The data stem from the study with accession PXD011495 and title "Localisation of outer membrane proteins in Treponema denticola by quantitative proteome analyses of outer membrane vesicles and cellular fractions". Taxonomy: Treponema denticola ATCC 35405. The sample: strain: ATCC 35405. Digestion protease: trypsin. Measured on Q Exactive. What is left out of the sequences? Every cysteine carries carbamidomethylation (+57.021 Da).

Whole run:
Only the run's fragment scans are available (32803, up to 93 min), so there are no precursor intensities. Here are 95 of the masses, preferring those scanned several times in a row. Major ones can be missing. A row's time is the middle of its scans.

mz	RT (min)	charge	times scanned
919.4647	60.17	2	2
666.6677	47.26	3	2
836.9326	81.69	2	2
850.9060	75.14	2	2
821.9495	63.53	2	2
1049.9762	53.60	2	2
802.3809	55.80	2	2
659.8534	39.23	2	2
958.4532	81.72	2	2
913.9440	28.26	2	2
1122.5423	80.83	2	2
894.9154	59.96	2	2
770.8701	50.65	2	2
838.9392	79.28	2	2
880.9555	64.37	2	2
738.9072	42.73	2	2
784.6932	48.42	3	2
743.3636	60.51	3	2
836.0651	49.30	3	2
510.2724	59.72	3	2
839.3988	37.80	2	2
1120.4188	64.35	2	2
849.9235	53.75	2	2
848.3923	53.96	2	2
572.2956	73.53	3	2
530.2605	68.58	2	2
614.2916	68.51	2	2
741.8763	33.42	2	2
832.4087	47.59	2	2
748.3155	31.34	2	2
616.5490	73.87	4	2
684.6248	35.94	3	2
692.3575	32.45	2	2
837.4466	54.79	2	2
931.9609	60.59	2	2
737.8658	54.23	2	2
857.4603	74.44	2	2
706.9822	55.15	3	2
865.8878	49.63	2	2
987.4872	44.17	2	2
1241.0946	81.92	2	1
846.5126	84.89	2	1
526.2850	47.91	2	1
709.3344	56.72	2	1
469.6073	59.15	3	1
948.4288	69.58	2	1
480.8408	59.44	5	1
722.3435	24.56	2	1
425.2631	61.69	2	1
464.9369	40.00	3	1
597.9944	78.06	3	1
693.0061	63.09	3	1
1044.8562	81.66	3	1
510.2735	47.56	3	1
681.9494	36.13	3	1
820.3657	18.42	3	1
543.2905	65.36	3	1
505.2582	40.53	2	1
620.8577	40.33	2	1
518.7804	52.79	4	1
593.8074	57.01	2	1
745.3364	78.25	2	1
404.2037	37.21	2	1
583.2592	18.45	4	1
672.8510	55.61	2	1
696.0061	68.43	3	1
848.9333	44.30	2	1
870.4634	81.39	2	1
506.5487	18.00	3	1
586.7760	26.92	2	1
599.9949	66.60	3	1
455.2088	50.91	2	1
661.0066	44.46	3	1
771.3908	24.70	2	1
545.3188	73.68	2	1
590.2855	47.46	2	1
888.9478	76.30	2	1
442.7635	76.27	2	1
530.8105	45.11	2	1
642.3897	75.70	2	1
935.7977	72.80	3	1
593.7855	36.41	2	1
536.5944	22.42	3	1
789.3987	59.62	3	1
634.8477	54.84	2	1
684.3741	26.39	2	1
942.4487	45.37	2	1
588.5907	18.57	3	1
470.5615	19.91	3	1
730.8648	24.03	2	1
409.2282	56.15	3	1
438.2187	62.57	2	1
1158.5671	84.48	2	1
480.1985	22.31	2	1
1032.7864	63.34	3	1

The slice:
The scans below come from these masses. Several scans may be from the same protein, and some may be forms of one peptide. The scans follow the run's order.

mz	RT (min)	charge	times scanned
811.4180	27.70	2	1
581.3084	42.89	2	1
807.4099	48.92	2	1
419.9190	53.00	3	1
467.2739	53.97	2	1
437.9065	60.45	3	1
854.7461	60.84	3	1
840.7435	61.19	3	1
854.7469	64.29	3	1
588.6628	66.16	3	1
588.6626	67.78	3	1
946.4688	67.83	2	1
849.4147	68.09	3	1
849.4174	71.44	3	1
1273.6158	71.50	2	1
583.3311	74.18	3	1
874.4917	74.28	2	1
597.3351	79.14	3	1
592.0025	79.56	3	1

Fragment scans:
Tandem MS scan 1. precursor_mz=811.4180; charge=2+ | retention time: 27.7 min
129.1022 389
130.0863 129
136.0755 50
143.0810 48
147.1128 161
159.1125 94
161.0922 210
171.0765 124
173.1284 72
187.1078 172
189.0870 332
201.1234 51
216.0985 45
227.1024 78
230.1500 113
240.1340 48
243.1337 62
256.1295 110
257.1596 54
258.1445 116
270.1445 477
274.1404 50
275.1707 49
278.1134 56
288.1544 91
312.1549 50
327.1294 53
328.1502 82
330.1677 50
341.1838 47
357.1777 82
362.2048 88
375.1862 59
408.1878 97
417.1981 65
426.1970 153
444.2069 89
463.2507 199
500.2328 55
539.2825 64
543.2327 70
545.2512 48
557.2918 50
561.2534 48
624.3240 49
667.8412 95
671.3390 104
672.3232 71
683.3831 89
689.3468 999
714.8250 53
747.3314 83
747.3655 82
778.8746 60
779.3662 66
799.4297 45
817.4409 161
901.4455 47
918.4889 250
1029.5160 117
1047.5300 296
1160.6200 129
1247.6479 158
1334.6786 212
Fragment ions: 147.1128 y1 | 275.1707 y2 | 362.2048 y3 | 463.2507 y4 | 689.3468 y6 | 817.4409 y7 | 918.4889 y8 | 1047.5300 y9 | 1160.6200 y10 | 1247.6479 y11 | 624.3240 y11²⁺ | 1334.6786 y12 | 667.8412 y12²⁺ | 189.0870 b2 | 288.1544 b3 | 375.1862 b4 | 129.1022 y1-H2O | 130.0863 y1-NH3 | 257.1596 y2-H2O | 258.1445 y2-NH3 | 671.3390 y6-H2O | 672.3232 y6-NH3 | 799.4297 y7-H2O | 1029.5160 y9-H2O | 171.0765 b2-H2O | 270.1445 b3-H2O | 357.1777 b4-H2O | 444.2069 b5-H2O | 557.2918 b6-H2O | 161.0922 a2 | 159.1125 int(SV-CO) | 173.1284 int(SI-CO) | 187.1078 int(SV) | 201.1234 int(SI) | 216.0985 int(SQ) | 227.1024 int(PE) | 230.1500 int(TK) | 243.1337 int(IE) | 256.1295 int(SVS-H2O) | 274.1404 int(SVS) | 312.1549 int(SIE-H2O) | 328.1502 int(PET) | 330.1677 int(SIE) | 417.1981 int(SSIE)
Best candidate: TSVSSIETKPETSQK
Estimated probability: 99%
Source protein: Flagellar hook-associated protein 2 (fliD, Q73MN6)

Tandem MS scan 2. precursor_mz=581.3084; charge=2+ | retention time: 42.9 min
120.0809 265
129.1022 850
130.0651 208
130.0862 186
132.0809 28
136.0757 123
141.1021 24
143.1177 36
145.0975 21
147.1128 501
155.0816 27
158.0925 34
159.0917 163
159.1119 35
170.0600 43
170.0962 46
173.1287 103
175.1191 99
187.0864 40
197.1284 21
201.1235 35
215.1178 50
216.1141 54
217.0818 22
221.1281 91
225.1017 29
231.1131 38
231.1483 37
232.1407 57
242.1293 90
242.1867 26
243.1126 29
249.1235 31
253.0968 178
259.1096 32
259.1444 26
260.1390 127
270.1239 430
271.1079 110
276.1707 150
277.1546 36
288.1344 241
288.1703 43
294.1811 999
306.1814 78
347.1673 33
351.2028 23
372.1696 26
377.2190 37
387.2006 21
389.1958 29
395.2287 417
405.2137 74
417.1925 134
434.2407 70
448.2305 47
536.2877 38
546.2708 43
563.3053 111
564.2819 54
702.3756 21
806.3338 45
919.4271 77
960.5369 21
Fragment ions: 175.1191 y1 | 448.2305 y3 | 919.4271 y7 | 242.1867 b2 | 158.0925 y1-NH3 | 159.0917 imm(W)
Best candidate: LKLQDDSWR isolated at M+1
Estimated probability: 25%
Source protein: Flagellar hook-associated protein 2 (fliD, Q73MN6), if the peptide is right

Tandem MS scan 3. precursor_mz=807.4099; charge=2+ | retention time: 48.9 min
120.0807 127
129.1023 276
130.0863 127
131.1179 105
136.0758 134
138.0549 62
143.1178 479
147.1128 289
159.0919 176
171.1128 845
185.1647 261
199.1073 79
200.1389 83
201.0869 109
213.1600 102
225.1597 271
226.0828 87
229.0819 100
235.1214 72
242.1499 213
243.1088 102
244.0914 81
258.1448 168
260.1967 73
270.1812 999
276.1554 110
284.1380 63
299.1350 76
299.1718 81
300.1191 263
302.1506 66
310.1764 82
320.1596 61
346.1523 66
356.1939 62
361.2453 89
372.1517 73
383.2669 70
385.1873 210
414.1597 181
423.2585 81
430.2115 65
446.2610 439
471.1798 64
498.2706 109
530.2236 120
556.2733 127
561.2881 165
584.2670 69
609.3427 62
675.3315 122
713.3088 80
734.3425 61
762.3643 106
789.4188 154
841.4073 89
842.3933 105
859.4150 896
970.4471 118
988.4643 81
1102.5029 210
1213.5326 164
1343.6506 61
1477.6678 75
Fragment ions: 147.1128 y1 | 276.1554 y2 | 446.2610 y4 | 561.2881 y5 | 675.3315 y6 | 762.3643 y7 | 859.4150 y8 | 430.2115 y8²⁺ | 988.4643 y9 | 1102.5029 y10 | 1343.6506 y12 | 171.1128 b2 | 270.1812 b3 | 383.2669 b4 | 129.1023 y1-H2O | 130.0863 y1-NH3 | 258.1448 y2-H2O | 841.4073 y8-H2O | 842.3933 y8-NH3 | 970.4471 y9-H2O | 1213.5326 y11-NH3 | 143.1178 a2 | 185.1647 int(IV-CO) | 213.1600 int(IV) | 226.0828 int(NE-H2O) | 242.1499 int(IQ) | 243.1088 int(QN) | 244.0914 int(NE) | 299.1350 int(PSN) | 356.1939 int(IQN) | 372.1517 int(QNE) | 414.1597 int(PSND) | 471.1798 int(PSNDG) | 584.2670 int(PSNDGL)
Best candidate: GIVIQNEPSNDGLEK isolated at M+1
Estimated probability: 90%
Source protein: Flagellar hook-associated protein 2 (fliD, Q73MN6)

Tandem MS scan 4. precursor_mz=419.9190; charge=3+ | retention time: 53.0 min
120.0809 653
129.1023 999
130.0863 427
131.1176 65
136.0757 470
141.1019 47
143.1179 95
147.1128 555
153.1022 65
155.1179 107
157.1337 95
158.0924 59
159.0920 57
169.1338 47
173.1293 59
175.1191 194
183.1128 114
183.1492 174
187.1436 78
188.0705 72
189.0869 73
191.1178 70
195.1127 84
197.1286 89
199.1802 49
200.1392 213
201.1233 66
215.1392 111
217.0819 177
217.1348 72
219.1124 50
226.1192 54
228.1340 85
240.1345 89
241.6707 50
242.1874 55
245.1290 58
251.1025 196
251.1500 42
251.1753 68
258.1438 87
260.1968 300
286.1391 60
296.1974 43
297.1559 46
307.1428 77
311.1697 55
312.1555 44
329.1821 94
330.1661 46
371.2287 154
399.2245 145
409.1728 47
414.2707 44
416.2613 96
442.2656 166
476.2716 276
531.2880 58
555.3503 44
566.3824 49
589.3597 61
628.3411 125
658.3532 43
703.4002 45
Fragment ions: 147.1128 y1 | 260.1968 y2 | 476.2716 y4 | 589.3597 y5 | 703.4002 y6 | 200.1392 b2 | 329.1821 b3 | 442.2656 b4 | 555.3503 b5 | 129.1023 y1-H2O | 130.0863 y1-NH3 | 242.1874 y2-H2O | 371.2287 y3-H2O | 183.1128 b2-NH3 | 311.1697 b3-H2O | 312.1555 b3-NH3 | 414.2707 a4 | 330.1661 int(ISE)
Best candidate: AKEILNISEIK
Estimated probability: 99%
Source protein: Flagellar hook-associated protein 2 (fliD, Q73MN6)

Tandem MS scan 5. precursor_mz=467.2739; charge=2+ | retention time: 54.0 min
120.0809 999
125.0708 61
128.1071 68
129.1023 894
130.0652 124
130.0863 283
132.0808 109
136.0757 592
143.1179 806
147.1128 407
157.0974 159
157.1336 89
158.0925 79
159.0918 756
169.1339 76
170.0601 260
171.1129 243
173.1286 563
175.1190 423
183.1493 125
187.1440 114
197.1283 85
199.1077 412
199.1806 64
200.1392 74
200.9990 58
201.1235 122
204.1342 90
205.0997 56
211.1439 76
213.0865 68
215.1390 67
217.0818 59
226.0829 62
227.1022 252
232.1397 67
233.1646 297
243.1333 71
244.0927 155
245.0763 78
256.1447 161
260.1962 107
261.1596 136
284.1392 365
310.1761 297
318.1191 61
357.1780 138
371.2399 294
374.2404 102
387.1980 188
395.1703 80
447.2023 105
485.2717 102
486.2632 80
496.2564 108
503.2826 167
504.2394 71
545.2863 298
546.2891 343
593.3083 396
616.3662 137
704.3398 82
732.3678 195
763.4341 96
Fragment ions: 147.1128 y1 | 260.1962 y2 | 374.2404 y3 | 503.2826 y4 | 616.3662 y5 | 763.4341 y6 | 171.1129 b2 | 129.1023 y1-H2O | 130.0863 y1-NH3 | 485.2717 y4-H2O | 143.1179 a2 | 357.1780 int(IEN) | 120.0809 imm(F)
Best candidate: AVFIENIK
Estimated probability: 99%
Source protein: Flagellar hook-associated protein 2 (fliD, Q73MN6)

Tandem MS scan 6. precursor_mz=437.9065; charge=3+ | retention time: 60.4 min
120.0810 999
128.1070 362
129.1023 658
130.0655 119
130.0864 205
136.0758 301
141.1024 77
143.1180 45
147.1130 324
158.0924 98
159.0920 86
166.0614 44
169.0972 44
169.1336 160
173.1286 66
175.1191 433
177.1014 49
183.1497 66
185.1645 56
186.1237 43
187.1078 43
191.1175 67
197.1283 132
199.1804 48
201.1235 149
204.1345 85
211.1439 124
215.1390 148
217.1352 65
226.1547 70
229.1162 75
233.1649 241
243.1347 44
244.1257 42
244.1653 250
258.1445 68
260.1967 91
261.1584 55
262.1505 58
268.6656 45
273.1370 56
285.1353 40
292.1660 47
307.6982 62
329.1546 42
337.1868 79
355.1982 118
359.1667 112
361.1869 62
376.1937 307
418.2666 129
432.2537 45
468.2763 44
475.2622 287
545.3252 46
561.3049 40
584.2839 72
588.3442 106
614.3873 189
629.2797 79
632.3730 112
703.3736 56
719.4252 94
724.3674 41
Fragment ions: 175.1191 y1 | 262.1505 y2 | 376.1937 y3 | 475.2622 y4 | 588.3442 y5 | 703.3736 y6 | 292.1660 b2 | 724.3674 b6 | 158.0924 y1-NH3 | 359.1667 y3-NH3 | 120.0810 imm(F) | 136.0758 imm(Y)
Best candidate: YKGFIDLVNSR
Estimated probability: 95%
Source protein: Flagellar hook-associated protein 2 (fliD, Q73MN6)

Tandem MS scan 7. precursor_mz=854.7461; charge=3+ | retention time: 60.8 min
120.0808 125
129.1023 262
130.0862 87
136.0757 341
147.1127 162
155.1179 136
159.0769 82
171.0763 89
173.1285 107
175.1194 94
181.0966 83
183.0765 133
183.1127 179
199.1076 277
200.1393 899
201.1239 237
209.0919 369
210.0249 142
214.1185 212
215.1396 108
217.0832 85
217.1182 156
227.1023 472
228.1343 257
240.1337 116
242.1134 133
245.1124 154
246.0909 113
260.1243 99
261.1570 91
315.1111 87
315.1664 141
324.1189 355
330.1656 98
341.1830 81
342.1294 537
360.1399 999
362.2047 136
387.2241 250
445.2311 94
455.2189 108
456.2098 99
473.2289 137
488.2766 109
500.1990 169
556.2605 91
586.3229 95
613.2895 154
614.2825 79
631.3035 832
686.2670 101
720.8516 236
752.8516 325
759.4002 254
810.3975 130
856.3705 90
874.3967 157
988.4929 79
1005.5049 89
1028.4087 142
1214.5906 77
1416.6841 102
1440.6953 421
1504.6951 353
Fragment ions: 147.1127 y1 | 362.2047 y3 | 759.4002 y7 | 1005.5049 y9 | 1504.6951 y14 | 752.8516 y14²⁺ | 245.1124 b2 | 360.1399 b3 | 473.2289 b4 | 129.1023 y1-H2O | 130.0862 y1-NH3 | 614.2825 y6-NH3 | 1440.6953 y14-CH4SO | 720.8516 y14-CH4SO²⁺ | 227.1023 b2-H2O | 342.1294 b3-H2O | 455.2189 b4-H2O | 556.2605 b5-H2O | 613.2895 b6-H2O | 217.1182 a2 | 445.2311 a4 | 159.0769 int(TG) | 173.1285 int(TV-CO) | 183.1127 int(TV-H2O) | 200.1393 int(NL-CO) | 201.1239 int(TV) | 214.1185 int(VN) | 215.1396 int(IT) | 217.0832 int(TD) | 228.1343 int(NL) | 242.1134 int(TGT-H2O) | 260.1243 int(TGT) | 315.1664 int(TVN) | 330.1656 int(TDI) | 500.1990 int(PEGTD)
Best candidate: [+42.0106]-TTDITGTVNLPEGTDM[+15.9949]VKPGDNTK
Estimated probability: 40%
Source protein: Elongation factor Tu (tuf, Q73PN3), if the peptide is right

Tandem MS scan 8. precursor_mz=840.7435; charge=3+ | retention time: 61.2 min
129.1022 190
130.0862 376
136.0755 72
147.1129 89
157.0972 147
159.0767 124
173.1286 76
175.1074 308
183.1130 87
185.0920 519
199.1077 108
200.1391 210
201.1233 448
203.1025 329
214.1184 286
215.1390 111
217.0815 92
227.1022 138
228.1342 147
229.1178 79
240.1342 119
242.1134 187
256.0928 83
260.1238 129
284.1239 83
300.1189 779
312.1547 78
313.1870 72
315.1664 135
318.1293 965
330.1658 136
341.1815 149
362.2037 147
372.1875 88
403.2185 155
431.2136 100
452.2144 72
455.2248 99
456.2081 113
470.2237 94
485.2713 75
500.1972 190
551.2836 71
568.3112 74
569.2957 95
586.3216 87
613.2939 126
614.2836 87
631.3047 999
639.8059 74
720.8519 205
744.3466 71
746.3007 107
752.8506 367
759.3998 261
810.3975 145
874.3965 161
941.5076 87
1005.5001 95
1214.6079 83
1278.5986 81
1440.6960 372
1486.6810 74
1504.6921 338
Fragment ions: 147.1129 y1 | 362.2037 y3 | 631.3047 y6 | 759.3998 y7 | 1005.5001 y9 | 1278.5986 y12 | 639.8059 y12²⁺ | 1504.6921 y14 | 752.8506 y14²⁺ | 203.1025 b2 | 318.1293 b3 | 431.2136 b4 | 129.1022 y1-H2O | 130.0862 y1-NH3 | 613.2939 y6-H2O | 614.2836 y6-NH3 | 941.5076 y9-CH4SO | 1214.6079 y12-CH4SO | 1440.6960 y14-CH4SO | 1486.6810 y14-H2O | 720.8519 y14-CH4SO²⁺ | 185.0920 b2-H2O | 300.1189 b3-H2O | 175.1074 a2 | 403.2185 a4 | 159.0767 int(TG) | 173.1286 int(TV-CO) | 183.1130 int(TV-H2O) | 199.1077 int(PE-CO) | 200.1391 int(NL-CO) | 201.1233 int(TV) | 214.1184 int(VN) | 215.1390 int(IT) | 217.0815 int(TD) | 227.1022 int(PE) | 228.1342 int(NL) | 229.1178 int(DI) | 242.1134 int(TGT-H2O) | 260.1238 int(TGT) | 284.1239 int(PEG) | 312.1547 int(TDI-H2O) | 315.1664 int(TVN) | 330.1658 int(TDI) | 372.1875 int(GTVN) | 500.1972 int(PEGTD)
Best candidate: TTDITGTVNLPEGTDM[+15.9949]VKPGDNTK
Estimated probability: 90%
Source protein: Elongation factor Tu (tuf, Q73PN3)

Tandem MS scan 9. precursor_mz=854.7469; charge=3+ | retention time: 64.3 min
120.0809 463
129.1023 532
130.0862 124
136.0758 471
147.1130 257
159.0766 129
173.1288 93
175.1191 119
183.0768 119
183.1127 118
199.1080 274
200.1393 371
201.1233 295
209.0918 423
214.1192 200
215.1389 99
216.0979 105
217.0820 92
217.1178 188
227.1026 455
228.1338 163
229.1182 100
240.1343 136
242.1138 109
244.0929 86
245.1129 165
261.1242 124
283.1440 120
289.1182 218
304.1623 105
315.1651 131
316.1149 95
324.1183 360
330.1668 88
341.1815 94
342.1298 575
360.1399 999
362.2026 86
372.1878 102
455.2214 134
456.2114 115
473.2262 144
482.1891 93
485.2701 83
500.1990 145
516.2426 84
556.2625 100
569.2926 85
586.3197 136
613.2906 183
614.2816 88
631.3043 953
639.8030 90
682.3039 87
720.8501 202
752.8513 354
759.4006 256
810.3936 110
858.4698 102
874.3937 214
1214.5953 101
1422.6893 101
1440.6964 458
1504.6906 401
Fragment ions: 147.1130 y1 | 362.2026 y3 | 759.4006 y7 | 858.4698 y8 | 639.8030 y12²⁺ | 1504.6906 y14 | 752.8513 y14²⁺ | 245.1129 b2 | 360.1399 b3 | 473.2262 b4 | 129.1023 y1-H2O | 130.0862 y1-NH3 | 516.2426 y5-H2O | 614.2816 y6-NH3 | 1214.5953 y12-CH4SO | 1440.6964 y14-CH4SO | 720.8501 y14-CH4SO²⁺ | 227.1026 b2-H2O | 342.1298 b3-H2O | 556.2625 b5-H2O | 217.1178 a2 | 159.0766 int(TG) | 173.1288 int(TV-CO) | 183.1127 int(TV-H2O) | 200.1393 int(NL-CO) | 201.1233 int(TV) | 214.1192 int(VN) | 215.1389 int(IT) | 216.0979 int(NT) | 217.0820 int(TD) | 228.1338 int(NL) | 229.1182 int(DI) | 315.1651 int(TVN) | 330.1668 int(TDI) | 372.1878 int(GTVN) | 500.1990 int(PEGTD)
Best candidate: [+42.0106]-TTDITGTVNLPEGTDM[+15.9949]VKPGDNTK
Estimated probability: 40%
Source protein: Elongation factor Tu (tuf, Q73PN3), if the peptide is right

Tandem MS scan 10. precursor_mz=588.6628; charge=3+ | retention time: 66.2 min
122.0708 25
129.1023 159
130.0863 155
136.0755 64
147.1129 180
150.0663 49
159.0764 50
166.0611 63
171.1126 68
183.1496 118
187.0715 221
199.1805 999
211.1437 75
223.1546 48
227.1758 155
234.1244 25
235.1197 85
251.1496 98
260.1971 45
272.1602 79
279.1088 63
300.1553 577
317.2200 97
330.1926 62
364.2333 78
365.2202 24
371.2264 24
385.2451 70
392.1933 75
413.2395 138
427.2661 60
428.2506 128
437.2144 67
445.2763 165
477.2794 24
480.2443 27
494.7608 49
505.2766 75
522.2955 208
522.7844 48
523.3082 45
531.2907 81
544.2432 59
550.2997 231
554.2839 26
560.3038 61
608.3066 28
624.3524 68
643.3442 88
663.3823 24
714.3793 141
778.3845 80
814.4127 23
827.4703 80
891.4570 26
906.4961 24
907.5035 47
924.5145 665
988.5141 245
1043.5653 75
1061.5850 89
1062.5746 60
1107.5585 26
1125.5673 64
Fragment ions: 147.1129 y1 | 260.1971 y2 | 317.2200 y3 | 445.2763 y4 | 560.3038 y5 | 778.3845 y7 | 891.4570 y8 | 988.5141 y9 | 494.7608 y9²⁺ | 1125.5673 y10 | 227.1758 b2 | 413.2395 b4 | 129.1023 y1-H2O | 130.0863 y1-NH3 | 427.2661 y4-H2O | 428.2506 y4-NH3 | 643.3442 y6-CH4SO | 714.3793 y7-CH4SO | 924.5145 y9-CH4SO | 1107.5585 y10-H2O | 554.2839 y10-H2O²⁺ | 199.1805 a2 | 385.2451 a4 | 300.1553 int(IGE) | 364.2333 int(LIH) | 544.2432 int(PIAM[+15.9949]D)
Best candidate: IIGELIHPIAM[+15.9949]DQGLK
Estimated probability: 99%
Source protein: Elongation factor Tu (tuf, Q73PN3)

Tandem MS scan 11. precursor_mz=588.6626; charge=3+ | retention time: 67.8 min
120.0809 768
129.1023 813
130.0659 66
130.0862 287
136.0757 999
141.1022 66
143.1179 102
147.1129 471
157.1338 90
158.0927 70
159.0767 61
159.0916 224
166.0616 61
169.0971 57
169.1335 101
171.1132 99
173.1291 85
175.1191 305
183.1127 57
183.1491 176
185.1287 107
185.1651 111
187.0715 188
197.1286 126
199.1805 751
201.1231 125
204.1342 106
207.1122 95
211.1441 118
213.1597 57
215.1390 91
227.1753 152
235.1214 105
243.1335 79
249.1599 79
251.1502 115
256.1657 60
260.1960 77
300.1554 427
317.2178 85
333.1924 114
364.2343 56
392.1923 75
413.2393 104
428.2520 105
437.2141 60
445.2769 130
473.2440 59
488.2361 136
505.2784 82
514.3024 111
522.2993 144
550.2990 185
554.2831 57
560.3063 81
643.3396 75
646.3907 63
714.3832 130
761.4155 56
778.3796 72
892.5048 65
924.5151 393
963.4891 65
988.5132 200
The same precursor as scan 10, but 2 min later. Recurring here: scan 10's b4, y1, y2, y3, y4, y5, y7 and y9.
Fragment ions: 147.1129 y1 | 260.1960 y2 | 317.2178 y3 | 445.2769 y4 | 560.3063 y5 | 778.3796 y7 | 988.5132 y9 | 227.1753 b2 | 413.2393 b4 | 129.1023 y1-H2O | 130.0862 y1-NH3 | 428.2520 y4-NH3 | 643.3396 y6-CH4SO | 714.3832 y7-CH4SO | 924.5151 y9-CH4SO | 554.2831 y10-H2O²⁺ | 199.1805 a2 | 300.1554 int(IGE) | 364.2343 int(LIH)
Best candidate: IIGELIHPIAM[+15.9949]DQGLK
Estimated probability: 99%
Source protein: Elongation factor Tu (tuf, Q73PN3)

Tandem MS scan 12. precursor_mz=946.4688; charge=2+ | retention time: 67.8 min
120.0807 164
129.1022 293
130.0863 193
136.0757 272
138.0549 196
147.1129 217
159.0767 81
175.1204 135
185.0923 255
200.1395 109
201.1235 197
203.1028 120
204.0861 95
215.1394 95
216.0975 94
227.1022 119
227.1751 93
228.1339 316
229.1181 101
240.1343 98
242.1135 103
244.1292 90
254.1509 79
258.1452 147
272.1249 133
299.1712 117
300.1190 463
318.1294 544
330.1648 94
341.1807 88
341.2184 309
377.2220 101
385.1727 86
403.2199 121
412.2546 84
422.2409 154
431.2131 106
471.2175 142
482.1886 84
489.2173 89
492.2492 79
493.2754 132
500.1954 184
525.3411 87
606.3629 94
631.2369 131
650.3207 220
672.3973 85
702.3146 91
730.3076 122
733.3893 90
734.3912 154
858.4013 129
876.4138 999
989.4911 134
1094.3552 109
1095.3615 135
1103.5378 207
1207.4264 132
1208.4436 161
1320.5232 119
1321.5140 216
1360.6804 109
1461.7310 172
Relative to scan 8, the neutral mass is about 628.29 Da lighter. Recurring here: that scan's b2, b3, b4 and y1. Shifted by that mass: scan 8's y9 to 377.2220 (y3 here), y12 to 650.3207 (y6 here), y14 to 876.4138 (y8 here).
Fragment ions: 147.1129 y1 | 377.2220 y3 | 492.2492 y4 | 650.3207 y6 | 876.4138 y8 | 989.4911 y9 | 1103.5378 y10 | 1360.6804 y13 | 1461.7310 y14 | 203.1028 b2 | 318.1294 b3 | 431.2131 b4 | 129.1022 y1-H2O | 130.0863 y1-NH3 | 858.4013 y8-H2O | 185.0923 b2-H2O | 300.1190 b3-H2O | 403.2199 a4 | 240.1343 int(GTV-H2O) | 258.1452 int(GTV) | 330.1648 int(TDI) | 385.1727 int(PEGT) | 500.1954 int(PEGTD) | 631.2369 int(PEGTDM)
Best candidate: TTDITGTVNLPEGTDMVK
Estimated probability: 99%
Source protein: Elongation factor Tu (tuf, Q73PN3)

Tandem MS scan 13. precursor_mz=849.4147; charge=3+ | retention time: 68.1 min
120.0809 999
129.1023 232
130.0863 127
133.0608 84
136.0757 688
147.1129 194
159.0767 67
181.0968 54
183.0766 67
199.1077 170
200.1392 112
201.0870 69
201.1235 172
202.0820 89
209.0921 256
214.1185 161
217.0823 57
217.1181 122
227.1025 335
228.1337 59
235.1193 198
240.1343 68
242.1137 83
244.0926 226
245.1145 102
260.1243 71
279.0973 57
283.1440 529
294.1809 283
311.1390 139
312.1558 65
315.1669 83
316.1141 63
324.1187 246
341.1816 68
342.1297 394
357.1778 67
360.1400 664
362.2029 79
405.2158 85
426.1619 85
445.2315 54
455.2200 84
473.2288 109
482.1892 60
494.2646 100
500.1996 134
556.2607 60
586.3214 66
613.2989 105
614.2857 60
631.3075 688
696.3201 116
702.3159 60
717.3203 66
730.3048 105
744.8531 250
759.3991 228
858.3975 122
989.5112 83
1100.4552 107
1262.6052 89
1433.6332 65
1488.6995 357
Fragment ions: 147.1129 y1 | 362.2029 y3 | 631.3075 y6 | 759.3991 y7 | 989.5112 y9 | 1262.6052 y12 | 1488.6995 y14 | 744.8531 y14²⁺ | 245.1145 b2 | 360.1400 b3 | 473.2288 b4 | 129.1023 y1-H2O | 130.0863 y1-NH3 | 613.2989 y6-H2O | 227.1025 b2-H2O | 342.1297 b3-H2O | 556.2607 b5-H2O | 217.1181 a2 | 445.2315 a4 | 242.1137 int(TGT-H2O) | 260.1243 int(TGT) | 315.1669 int(TVN) | 500.1996 int(PEGTD)
Best candidate: [+42.0106]-TTDITGTVNLPEGTDMVKPGDNTK
Estimated probability: 40%
Source protein: Elongation factor Tu (tuf, Q73PN3), if the peptide is right

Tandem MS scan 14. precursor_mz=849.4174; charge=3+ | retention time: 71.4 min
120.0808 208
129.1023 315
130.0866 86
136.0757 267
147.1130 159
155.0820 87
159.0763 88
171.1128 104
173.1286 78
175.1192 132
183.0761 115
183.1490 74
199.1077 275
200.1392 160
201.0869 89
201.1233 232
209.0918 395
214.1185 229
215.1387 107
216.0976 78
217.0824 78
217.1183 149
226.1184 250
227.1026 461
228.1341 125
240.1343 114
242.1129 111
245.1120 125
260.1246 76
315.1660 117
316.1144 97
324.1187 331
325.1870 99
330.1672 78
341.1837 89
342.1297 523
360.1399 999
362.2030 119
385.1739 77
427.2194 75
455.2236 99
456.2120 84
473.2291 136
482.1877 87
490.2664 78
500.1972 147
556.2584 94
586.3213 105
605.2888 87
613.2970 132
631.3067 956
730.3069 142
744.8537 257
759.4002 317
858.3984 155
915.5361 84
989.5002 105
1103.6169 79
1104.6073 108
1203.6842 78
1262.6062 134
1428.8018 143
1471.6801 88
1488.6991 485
Fragment ions: 147.1130 y1 | 362.2030 y3 | 631.3067 y6 | 759.4002 y7 | 989.5002 y9 | 1262.6062 y12 | 1488.6991 y14 | 744.8537 y14²⁺ | 245.1120 b2 | 360.1399 b3 | 473.2291 b4 | 129.1023 y1-H2O | 130.0866 y1-NH3 | 613.2970 y6-H2O | 1471.6801 y14-NH3 | 227.1026 b2-H2O | 342.1297 b3-H2O | 556.2584 b5-H2O | 217.1183 a2 | 155.0820 int(PG) | 159.0763 int(TG) | 173.1286 int(TV-CO) | 200.1392 int(NL-CO) | 201.1233 int(TV) | 214.1185 int(VN) | 215.1387 int(IT) | 216.0976 int(NT) | 217.0824 int(TD) | 228.1341 int(NL) | 242.1129 int(TGT-H2O) | 260.1246 int(TGT) | 315.1660 int(TVN) | 325.1870 int(NLP) | 330.1672 int(TDI) | 385.1739 int(PEGT) | 500.1972 int(PEGTD)
Best candidate: [+42.0106]-TTDITGTVNLPEGTDMVKPGDNTK
Estimated probability: 40%
Source protein: Elongation factor Tu (tuf, Q73PN3), if the peptide is right

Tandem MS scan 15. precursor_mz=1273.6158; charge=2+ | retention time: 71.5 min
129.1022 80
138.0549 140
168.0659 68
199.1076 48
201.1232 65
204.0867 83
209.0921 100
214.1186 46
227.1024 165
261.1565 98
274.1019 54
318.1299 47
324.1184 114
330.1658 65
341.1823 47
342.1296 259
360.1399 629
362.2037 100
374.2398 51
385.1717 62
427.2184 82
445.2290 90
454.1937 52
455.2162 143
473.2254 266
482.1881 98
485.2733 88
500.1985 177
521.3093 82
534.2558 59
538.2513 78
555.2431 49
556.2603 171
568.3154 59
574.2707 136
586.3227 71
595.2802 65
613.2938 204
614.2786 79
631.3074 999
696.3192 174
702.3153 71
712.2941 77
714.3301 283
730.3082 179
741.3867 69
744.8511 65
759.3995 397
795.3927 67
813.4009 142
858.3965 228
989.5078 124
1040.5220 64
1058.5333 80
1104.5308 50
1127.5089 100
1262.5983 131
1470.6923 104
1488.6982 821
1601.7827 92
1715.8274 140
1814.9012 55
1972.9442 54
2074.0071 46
Compared with scan 8, this peptide measures about 26.01 Da heavier. The peaks in common include scan 8's y3, y6 and y7.
Fragment ions: 362.2037 y3 | 534.2558 y5 | 631.3074 y6 | 759.3995 y7 | 989.5078 y9 | 1104.5308 y10 | 1262.5983 y12 | 696.3192 y13²⁺ | 1488.6982 y14 | 744.8511 y14²⁺ | 1601.7827 y15 | 1715.8274 y16 | 1814.9012 y17 | 1972.9442 y19 | 2074.0071 y20 | 360.1399 b3 | 473.2254 b4 | 574.2707 b5 | 1058.5333 b10 | 129.1022 y1-H2O | 614.2786 y6-NH3 | 741.3867 y7-H2O | 1470.6923 y14-H2O | 227.1024 b2-H2O | 342.1296 b3-H2O | 455.2162 b4-H2O | 556.2603 b5-H2O | 714.3301 b7-H2O | 813.4009 b8-H2O | 1040.5220 b10-H2O | 445.2290 a4 | 201.1232 int(TV) | 214.1186 int(VN) | 274.1019 int(GTD) | 330.1658 int(TDI) | 385.1717 int(PEGT) | 500.1985 int(PEGTD)
Best candidate: [+42.0106]-TTDITGTVNLPEGTDMVKPGDNTK
Estimated probability: 85%
Source protein: Elongation factor Tu (tuf, Q73PN3)

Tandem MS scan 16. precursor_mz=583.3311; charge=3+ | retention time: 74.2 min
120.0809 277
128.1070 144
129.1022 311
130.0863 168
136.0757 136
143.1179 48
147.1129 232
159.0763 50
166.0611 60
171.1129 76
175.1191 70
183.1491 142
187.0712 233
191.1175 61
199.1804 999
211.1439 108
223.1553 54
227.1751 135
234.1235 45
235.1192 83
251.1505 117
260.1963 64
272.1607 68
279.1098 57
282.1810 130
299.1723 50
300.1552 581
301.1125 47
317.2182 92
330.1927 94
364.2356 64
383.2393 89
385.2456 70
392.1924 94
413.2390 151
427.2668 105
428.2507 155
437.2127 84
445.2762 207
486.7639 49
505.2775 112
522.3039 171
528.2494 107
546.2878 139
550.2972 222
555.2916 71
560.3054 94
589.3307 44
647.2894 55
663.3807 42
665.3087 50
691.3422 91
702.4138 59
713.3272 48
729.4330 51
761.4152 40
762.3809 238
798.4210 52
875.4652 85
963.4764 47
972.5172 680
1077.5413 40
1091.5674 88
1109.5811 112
Against scan 11, the neutral mass is about 15.99 Da lighter. Recurring here: that scan's b2, b4, y1, y2, y3, y4 and y5. Shifted by that mass: scan 11's y7 to 762.3809, y9 to 972.5172.
Fragment ions: 147.1129 y1 | 260.1963 y2 | 317.2182 y3 | 445.2762 y4 | 560.3054 y5 | 691.3422 y6 | 762.3809 y7 | 875.4652 y8 | 972.5172 y9 | 486.7639 y9²⁺ | 1109.5811 y10 | 555.2916 y10²⁺ | 761.4152 y14²⁺ | 227.1751 b2 | 413.2390 b4 | 129.1022 y1-H2O | 130.0863 y1-NH3 | 427.2668 y4-H2O | 428.2507 y4-NH3 | 1091.5674 y10-H2O | 546.2878 y10-H2O²⁺ | 199.1804 a2 | 385.2456 a4 | 143.1179 int(IG-CO) | 159.0763 int(GE-CO) | 171.1129 int(IG) | 183.1491 int(PI-CO) | 187.0712 int(GE) | 211.1439 int(PI) | 223.1553 int(IH-CO) | 235.1192 int(HP) | 251.1505 int(IH) | 282.1810 int(PIA) | 299.1723 int(QGL) | 300.1552 int(IGE) | 301.1125 int(DQG) | 364.2356 int(LIH) | 528.2494 int(PIAMD)
Best candidate: IIGELIHPIAMDQGLK
Estimated probability: 99%
Source protein: Elongation factor Tu (tuf, Q73PN3)

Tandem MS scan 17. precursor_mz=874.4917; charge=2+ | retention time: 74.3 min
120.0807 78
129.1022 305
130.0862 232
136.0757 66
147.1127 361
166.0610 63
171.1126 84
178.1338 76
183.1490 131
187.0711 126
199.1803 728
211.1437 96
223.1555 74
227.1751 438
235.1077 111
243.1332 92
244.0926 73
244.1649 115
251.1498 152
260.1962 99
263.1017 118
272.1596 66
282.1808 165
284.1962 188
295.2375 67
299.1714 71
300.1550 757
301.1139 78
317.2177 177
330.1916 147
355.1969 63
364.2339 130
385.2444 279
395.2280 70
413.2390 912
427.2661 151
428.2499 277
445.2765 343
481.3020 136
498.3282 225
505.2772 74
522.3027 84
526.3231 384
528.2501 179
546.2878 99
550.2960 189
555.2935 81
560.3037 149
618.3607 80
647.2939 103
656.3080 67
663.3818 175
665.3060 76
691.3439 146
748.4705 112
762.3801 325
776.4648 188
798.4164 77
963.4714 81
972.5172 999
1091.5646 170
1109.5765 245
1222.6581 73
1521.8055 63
Same neutral mass as scan 16, at another charge and at about the same time. The peaks in common include scan 16's y3, y4, y5, y6, y7, y9, y10 and y10²⁺.
Fragment ions: 147.1127 y1 | 260.1962 y2 | 317.2177 y3 | 445.2765 y4 | 560.3037 y5 | 691.3439 y6 | 762.3801 y7 | 972.5172 y9 | 1109.5765 y10 | 555.2935 y10²⁺ | 1222.6581 y11 | 1521.8055 y14 | 227.1751 b2 | 284.1962 b3 | 413.2390 b4 | 526.3231 b5 | 776.4648 b7 | 129.1022 y1-H2O | 130.0862 y1-NH3 | 427.2661 y4-H2O | 428.2499 y4-NH3 | 1091.5646 y10-H2O | 546.2878 y10-H2O²⁺ | 395.2280 b4-H2O | 199.1803 a2 | 385.2444 a4 | 498.3282 a5 | 748.4705 a7 | 171.1126 int(IG) | 183.1490 int(PI-CO) | 187.0711 int(GE) | 211.1437 int(PI) | 223.1555 int(IH-CO) | 243.1332 int(EL) | 244.0926 int(DQ) | 251.1498 int(IH) | 282.1808 int(PIA) | 299.1714 int(QGL) | 300.1550 int(IGE) | 301.1139 int(DQG) | 364.2339 int(LIH) | 528.2501 int(PIAMD) | 656.3080 int(PIAMDQ)
Best candidate: IIGELIHPIAMDQGLK
Estimated probability: 99%
Source protein: Elongation factor Tu (tuf, Q73PN3)

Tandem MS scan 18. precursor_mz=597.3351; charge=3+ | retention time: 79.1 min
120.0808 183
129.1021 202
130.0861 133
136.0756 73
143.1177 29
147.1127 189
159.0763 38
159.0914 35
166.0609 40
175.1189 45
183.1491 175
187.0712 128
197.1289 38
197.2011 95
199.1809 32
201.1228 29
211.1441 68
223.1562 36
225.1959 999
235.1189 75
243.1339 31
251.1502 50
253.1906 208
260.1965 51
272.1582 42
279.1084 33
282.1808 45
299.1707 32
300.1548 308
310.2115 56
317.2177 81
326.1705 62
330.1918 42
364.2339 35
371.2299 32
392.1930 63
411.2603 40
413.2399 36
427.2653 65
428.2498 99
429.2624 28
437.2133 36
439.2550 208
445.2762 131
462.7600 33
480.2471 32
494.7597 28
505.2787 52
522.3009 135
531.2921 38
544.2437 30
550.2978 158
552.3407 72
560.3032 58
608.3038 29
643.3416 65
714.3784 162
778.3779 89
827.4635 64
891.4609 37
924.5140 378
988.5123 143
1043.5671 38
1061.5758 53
Compared with scan 10, this peptide measures about 26.02 Da heavier. The peaks in common include that scan's y2, y3, y4, y5, y7, y8, y9 and y9²⁺. Moved by the same mass: that scan's b2 to 253.1906, b4 to 439.2550.
Fragment ions: 147.1127 y1 | 260.1965 y2 | 317.2177 y3 | 445.2762 y4 | 560.3032 y5 | 778.3779 y7 | 891.4609 y8 | 988.5123 y9 | 494.7597 y9²⁺ | 253.1906 b2 | 310.2115 b3 | 439.2550 b4 | 552.3407 b5 | 129.1021 y1-H2O | 130.0861 y1-NH3 | 427.2653 y4-H2O | 428.2498 y4-NH3 | 643.3416 y6-CH4SO | 714.3784 y7-CH4SO | 827.4635 y8-CH4SO | 924.5140 y9-CH4SO | 462.7600 y9-CH4SO²⁺ | 1061.5758 y10-CH4SO | 225.1959 a2 | 411.2603 a4 | 159.0763 int(GE-CO) | 183.1491 int(PI-CO) | 187.0712 int(GE) | 211.1441 int(PI) | 223.1562 int(IH-CO) | 235.1189 int(HP) | 243.1339 int(EL) | 251.1502 int(IH) | 282.1808 int(PIA) | 299.1707 int(QGL) | 300.1548 int(IGE) | 364.2339 int(LIH) | 413.2399 int(IGEL) | 544.2437 int(PIAM[+15.9949]D)
Best candidate: [+26.0157]-IIGELIHPIAM[+15.9949]DQGLK
Estimated probability: 90%
Source protein: Elongation factor Tu (tuf, Q73PN3)

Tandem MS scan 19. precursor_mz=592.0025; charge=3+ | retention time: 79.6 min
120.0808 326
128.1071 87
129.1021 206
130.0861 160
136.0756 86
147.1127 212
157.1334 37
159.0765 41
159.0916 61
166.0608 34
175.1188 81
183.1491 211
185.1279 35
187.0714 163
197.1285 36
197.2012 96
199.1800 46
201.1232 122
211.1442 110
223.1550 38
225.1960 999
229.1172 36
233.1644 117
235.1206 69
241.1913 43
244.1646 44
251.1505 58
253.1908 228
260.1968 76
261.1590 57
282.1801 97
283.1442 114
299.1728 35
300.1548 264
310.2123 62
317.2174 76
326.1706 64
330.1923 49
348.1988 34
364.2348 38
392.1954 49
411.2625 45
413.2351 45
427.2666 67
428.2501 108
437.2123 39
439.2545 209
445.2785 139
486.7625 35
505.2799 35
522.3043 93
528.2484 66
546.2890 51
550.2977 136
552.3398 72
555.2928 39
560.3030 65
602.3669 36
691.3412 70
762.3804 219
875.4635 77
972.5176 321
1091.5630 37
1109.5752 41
Compared with scan 18, this peptide measures about 16.00 Da lighter. Shared peaks include that scan's b3, b4, b5, y1, y2, y3, y4 and y5. Shifted by that mass, divided by the ion's charge: scan 18's y7 to 762.3804, y8 to 875.4635, y9 to 972.5176, y9²⁺ to 486.7625.
Fragment ions: 147.1127 y1 | 260.1968 y2 | 317.2174 y3 | 445.2785 y4 | 560.3030 y5 | 691.3412 y6 | 762.3804 y7 | 875.4635 y8 | 972.5176 y9 | 486.7625 y9²⁺ | 1109.5752 y10 | 555.2928 y10²⁺ | 253.1908 b2 | 310.2123 b3 | 439.2545 b4 | 552.3398 b5 | 129.1021 y1-H2O | 130.0861 y1-NH3 | 427.2666 y4-H2O | 428.2501 y4-NH3 | 1091.5630 y10-H2O | 546.2890 y10-H2O²⁺ | 225.1960 a2 | 411.2625 a4 | 157.1334 int(IA-CO) | 159.0765 int(GE-CO) | 183.1491 int(PI-CO) | 185.1279 int(IA) | 187.0714 int(GE) | 211.1442 int(PI) | 223.1550 int(IH-CO) | 235.1206 int(HP) | 251.1505 int(IH) | 282.1801 int(PIA) | 299.1728 int(QGL) | 300.1548 int(IGE) | 364.2348 int(LIH) | 528.2484 int(PIAMD)
Best candidate: [+26.0157]-IIGELIHPIAMDQGLK
Estimated probability: 90%
Source protein: Elongation factor Tu (tuf, Q73PN3)

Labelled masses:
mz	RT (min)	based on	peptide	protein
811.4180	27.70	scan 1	TSVSSIETKPETSQK	fliD
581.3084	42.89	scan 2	LKLQDDSWR isolated at M+1 (only a guess)	fliD, if the peptide is right
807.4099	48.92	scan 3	GIVIQNEPSNDGLEK isolated at M+1	fliD
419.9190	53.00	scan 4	AKEILNISEIK	fliD
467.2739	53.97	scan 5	AVFIENIK	fliD
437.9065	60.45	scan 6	YKGFIDLVNSR	fliD
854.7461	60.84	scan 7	[+42.0106]-TTDITGTVNLPEGTDM[+15.9949]VKPGDNTK (only a guess)	tuf, if the peptide is right
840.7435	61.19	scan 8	TTDITGTVNLPEGTDM[+15.9949]VKPGDNTK	tuf
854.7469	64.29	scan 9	[+42.0106]-TTDITGTVNLPEGTDM[+15.9949]VKPGDNTK (only a guess)	tuf, if the peptide is right
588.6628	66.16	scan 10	IIGELIHPIAM[+15.9949]DQGLK	tuf
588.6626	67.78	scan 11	IIGELIHPIAM[+15.9949]DQGLK	tuf
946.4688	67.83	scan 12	TTDITGTVNLPEGTDMVK	tuf
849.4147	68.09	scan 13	[+42.0106]-TTDITGTVNLPEGTDMVKPGDNTK (only a guess)	tuf, if the peptide is right
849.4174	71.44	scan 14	[+42.0106]-TTDITGTVNLPEGTDMVKPGDNTK (only a guess)	tuf, if the peptide is right
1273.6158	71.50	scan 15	[+42.0106]-TTDITGTVNLPEGTDMVKPGDNTK	tuf
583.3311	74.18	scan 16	IIGELIHPIAMDQGLK	tuf
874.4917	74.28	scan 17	IIGELIHPIAMDQGLK	tuf
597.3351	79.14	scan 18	[+26.0157]-IIGELIHPIAM[+15.9949]DQGLK	tuf
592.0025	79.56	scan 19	[+26.0157]-IIGELIHPIAMDQGLK	tuf

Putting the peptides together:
- Scans 1, 3, 4, 5 and 6: 5 peptides of Flagellar hook-associated protein 2 (fliD, Q73MN6). These scans cover residues 142-163, 210-224, 273-287 and 352-359 of its 652 residues. Scan 2 may belong here too.
- Scans 8, 10, 11, 12, 15, 16, 17, 18 and 19: 3 peptides of Elongation factor Tu (tuf, Q73PN3). These scans cover residues 336-375 of its 395 residues. Scans 7, 9, 13 and 14 may belong here too.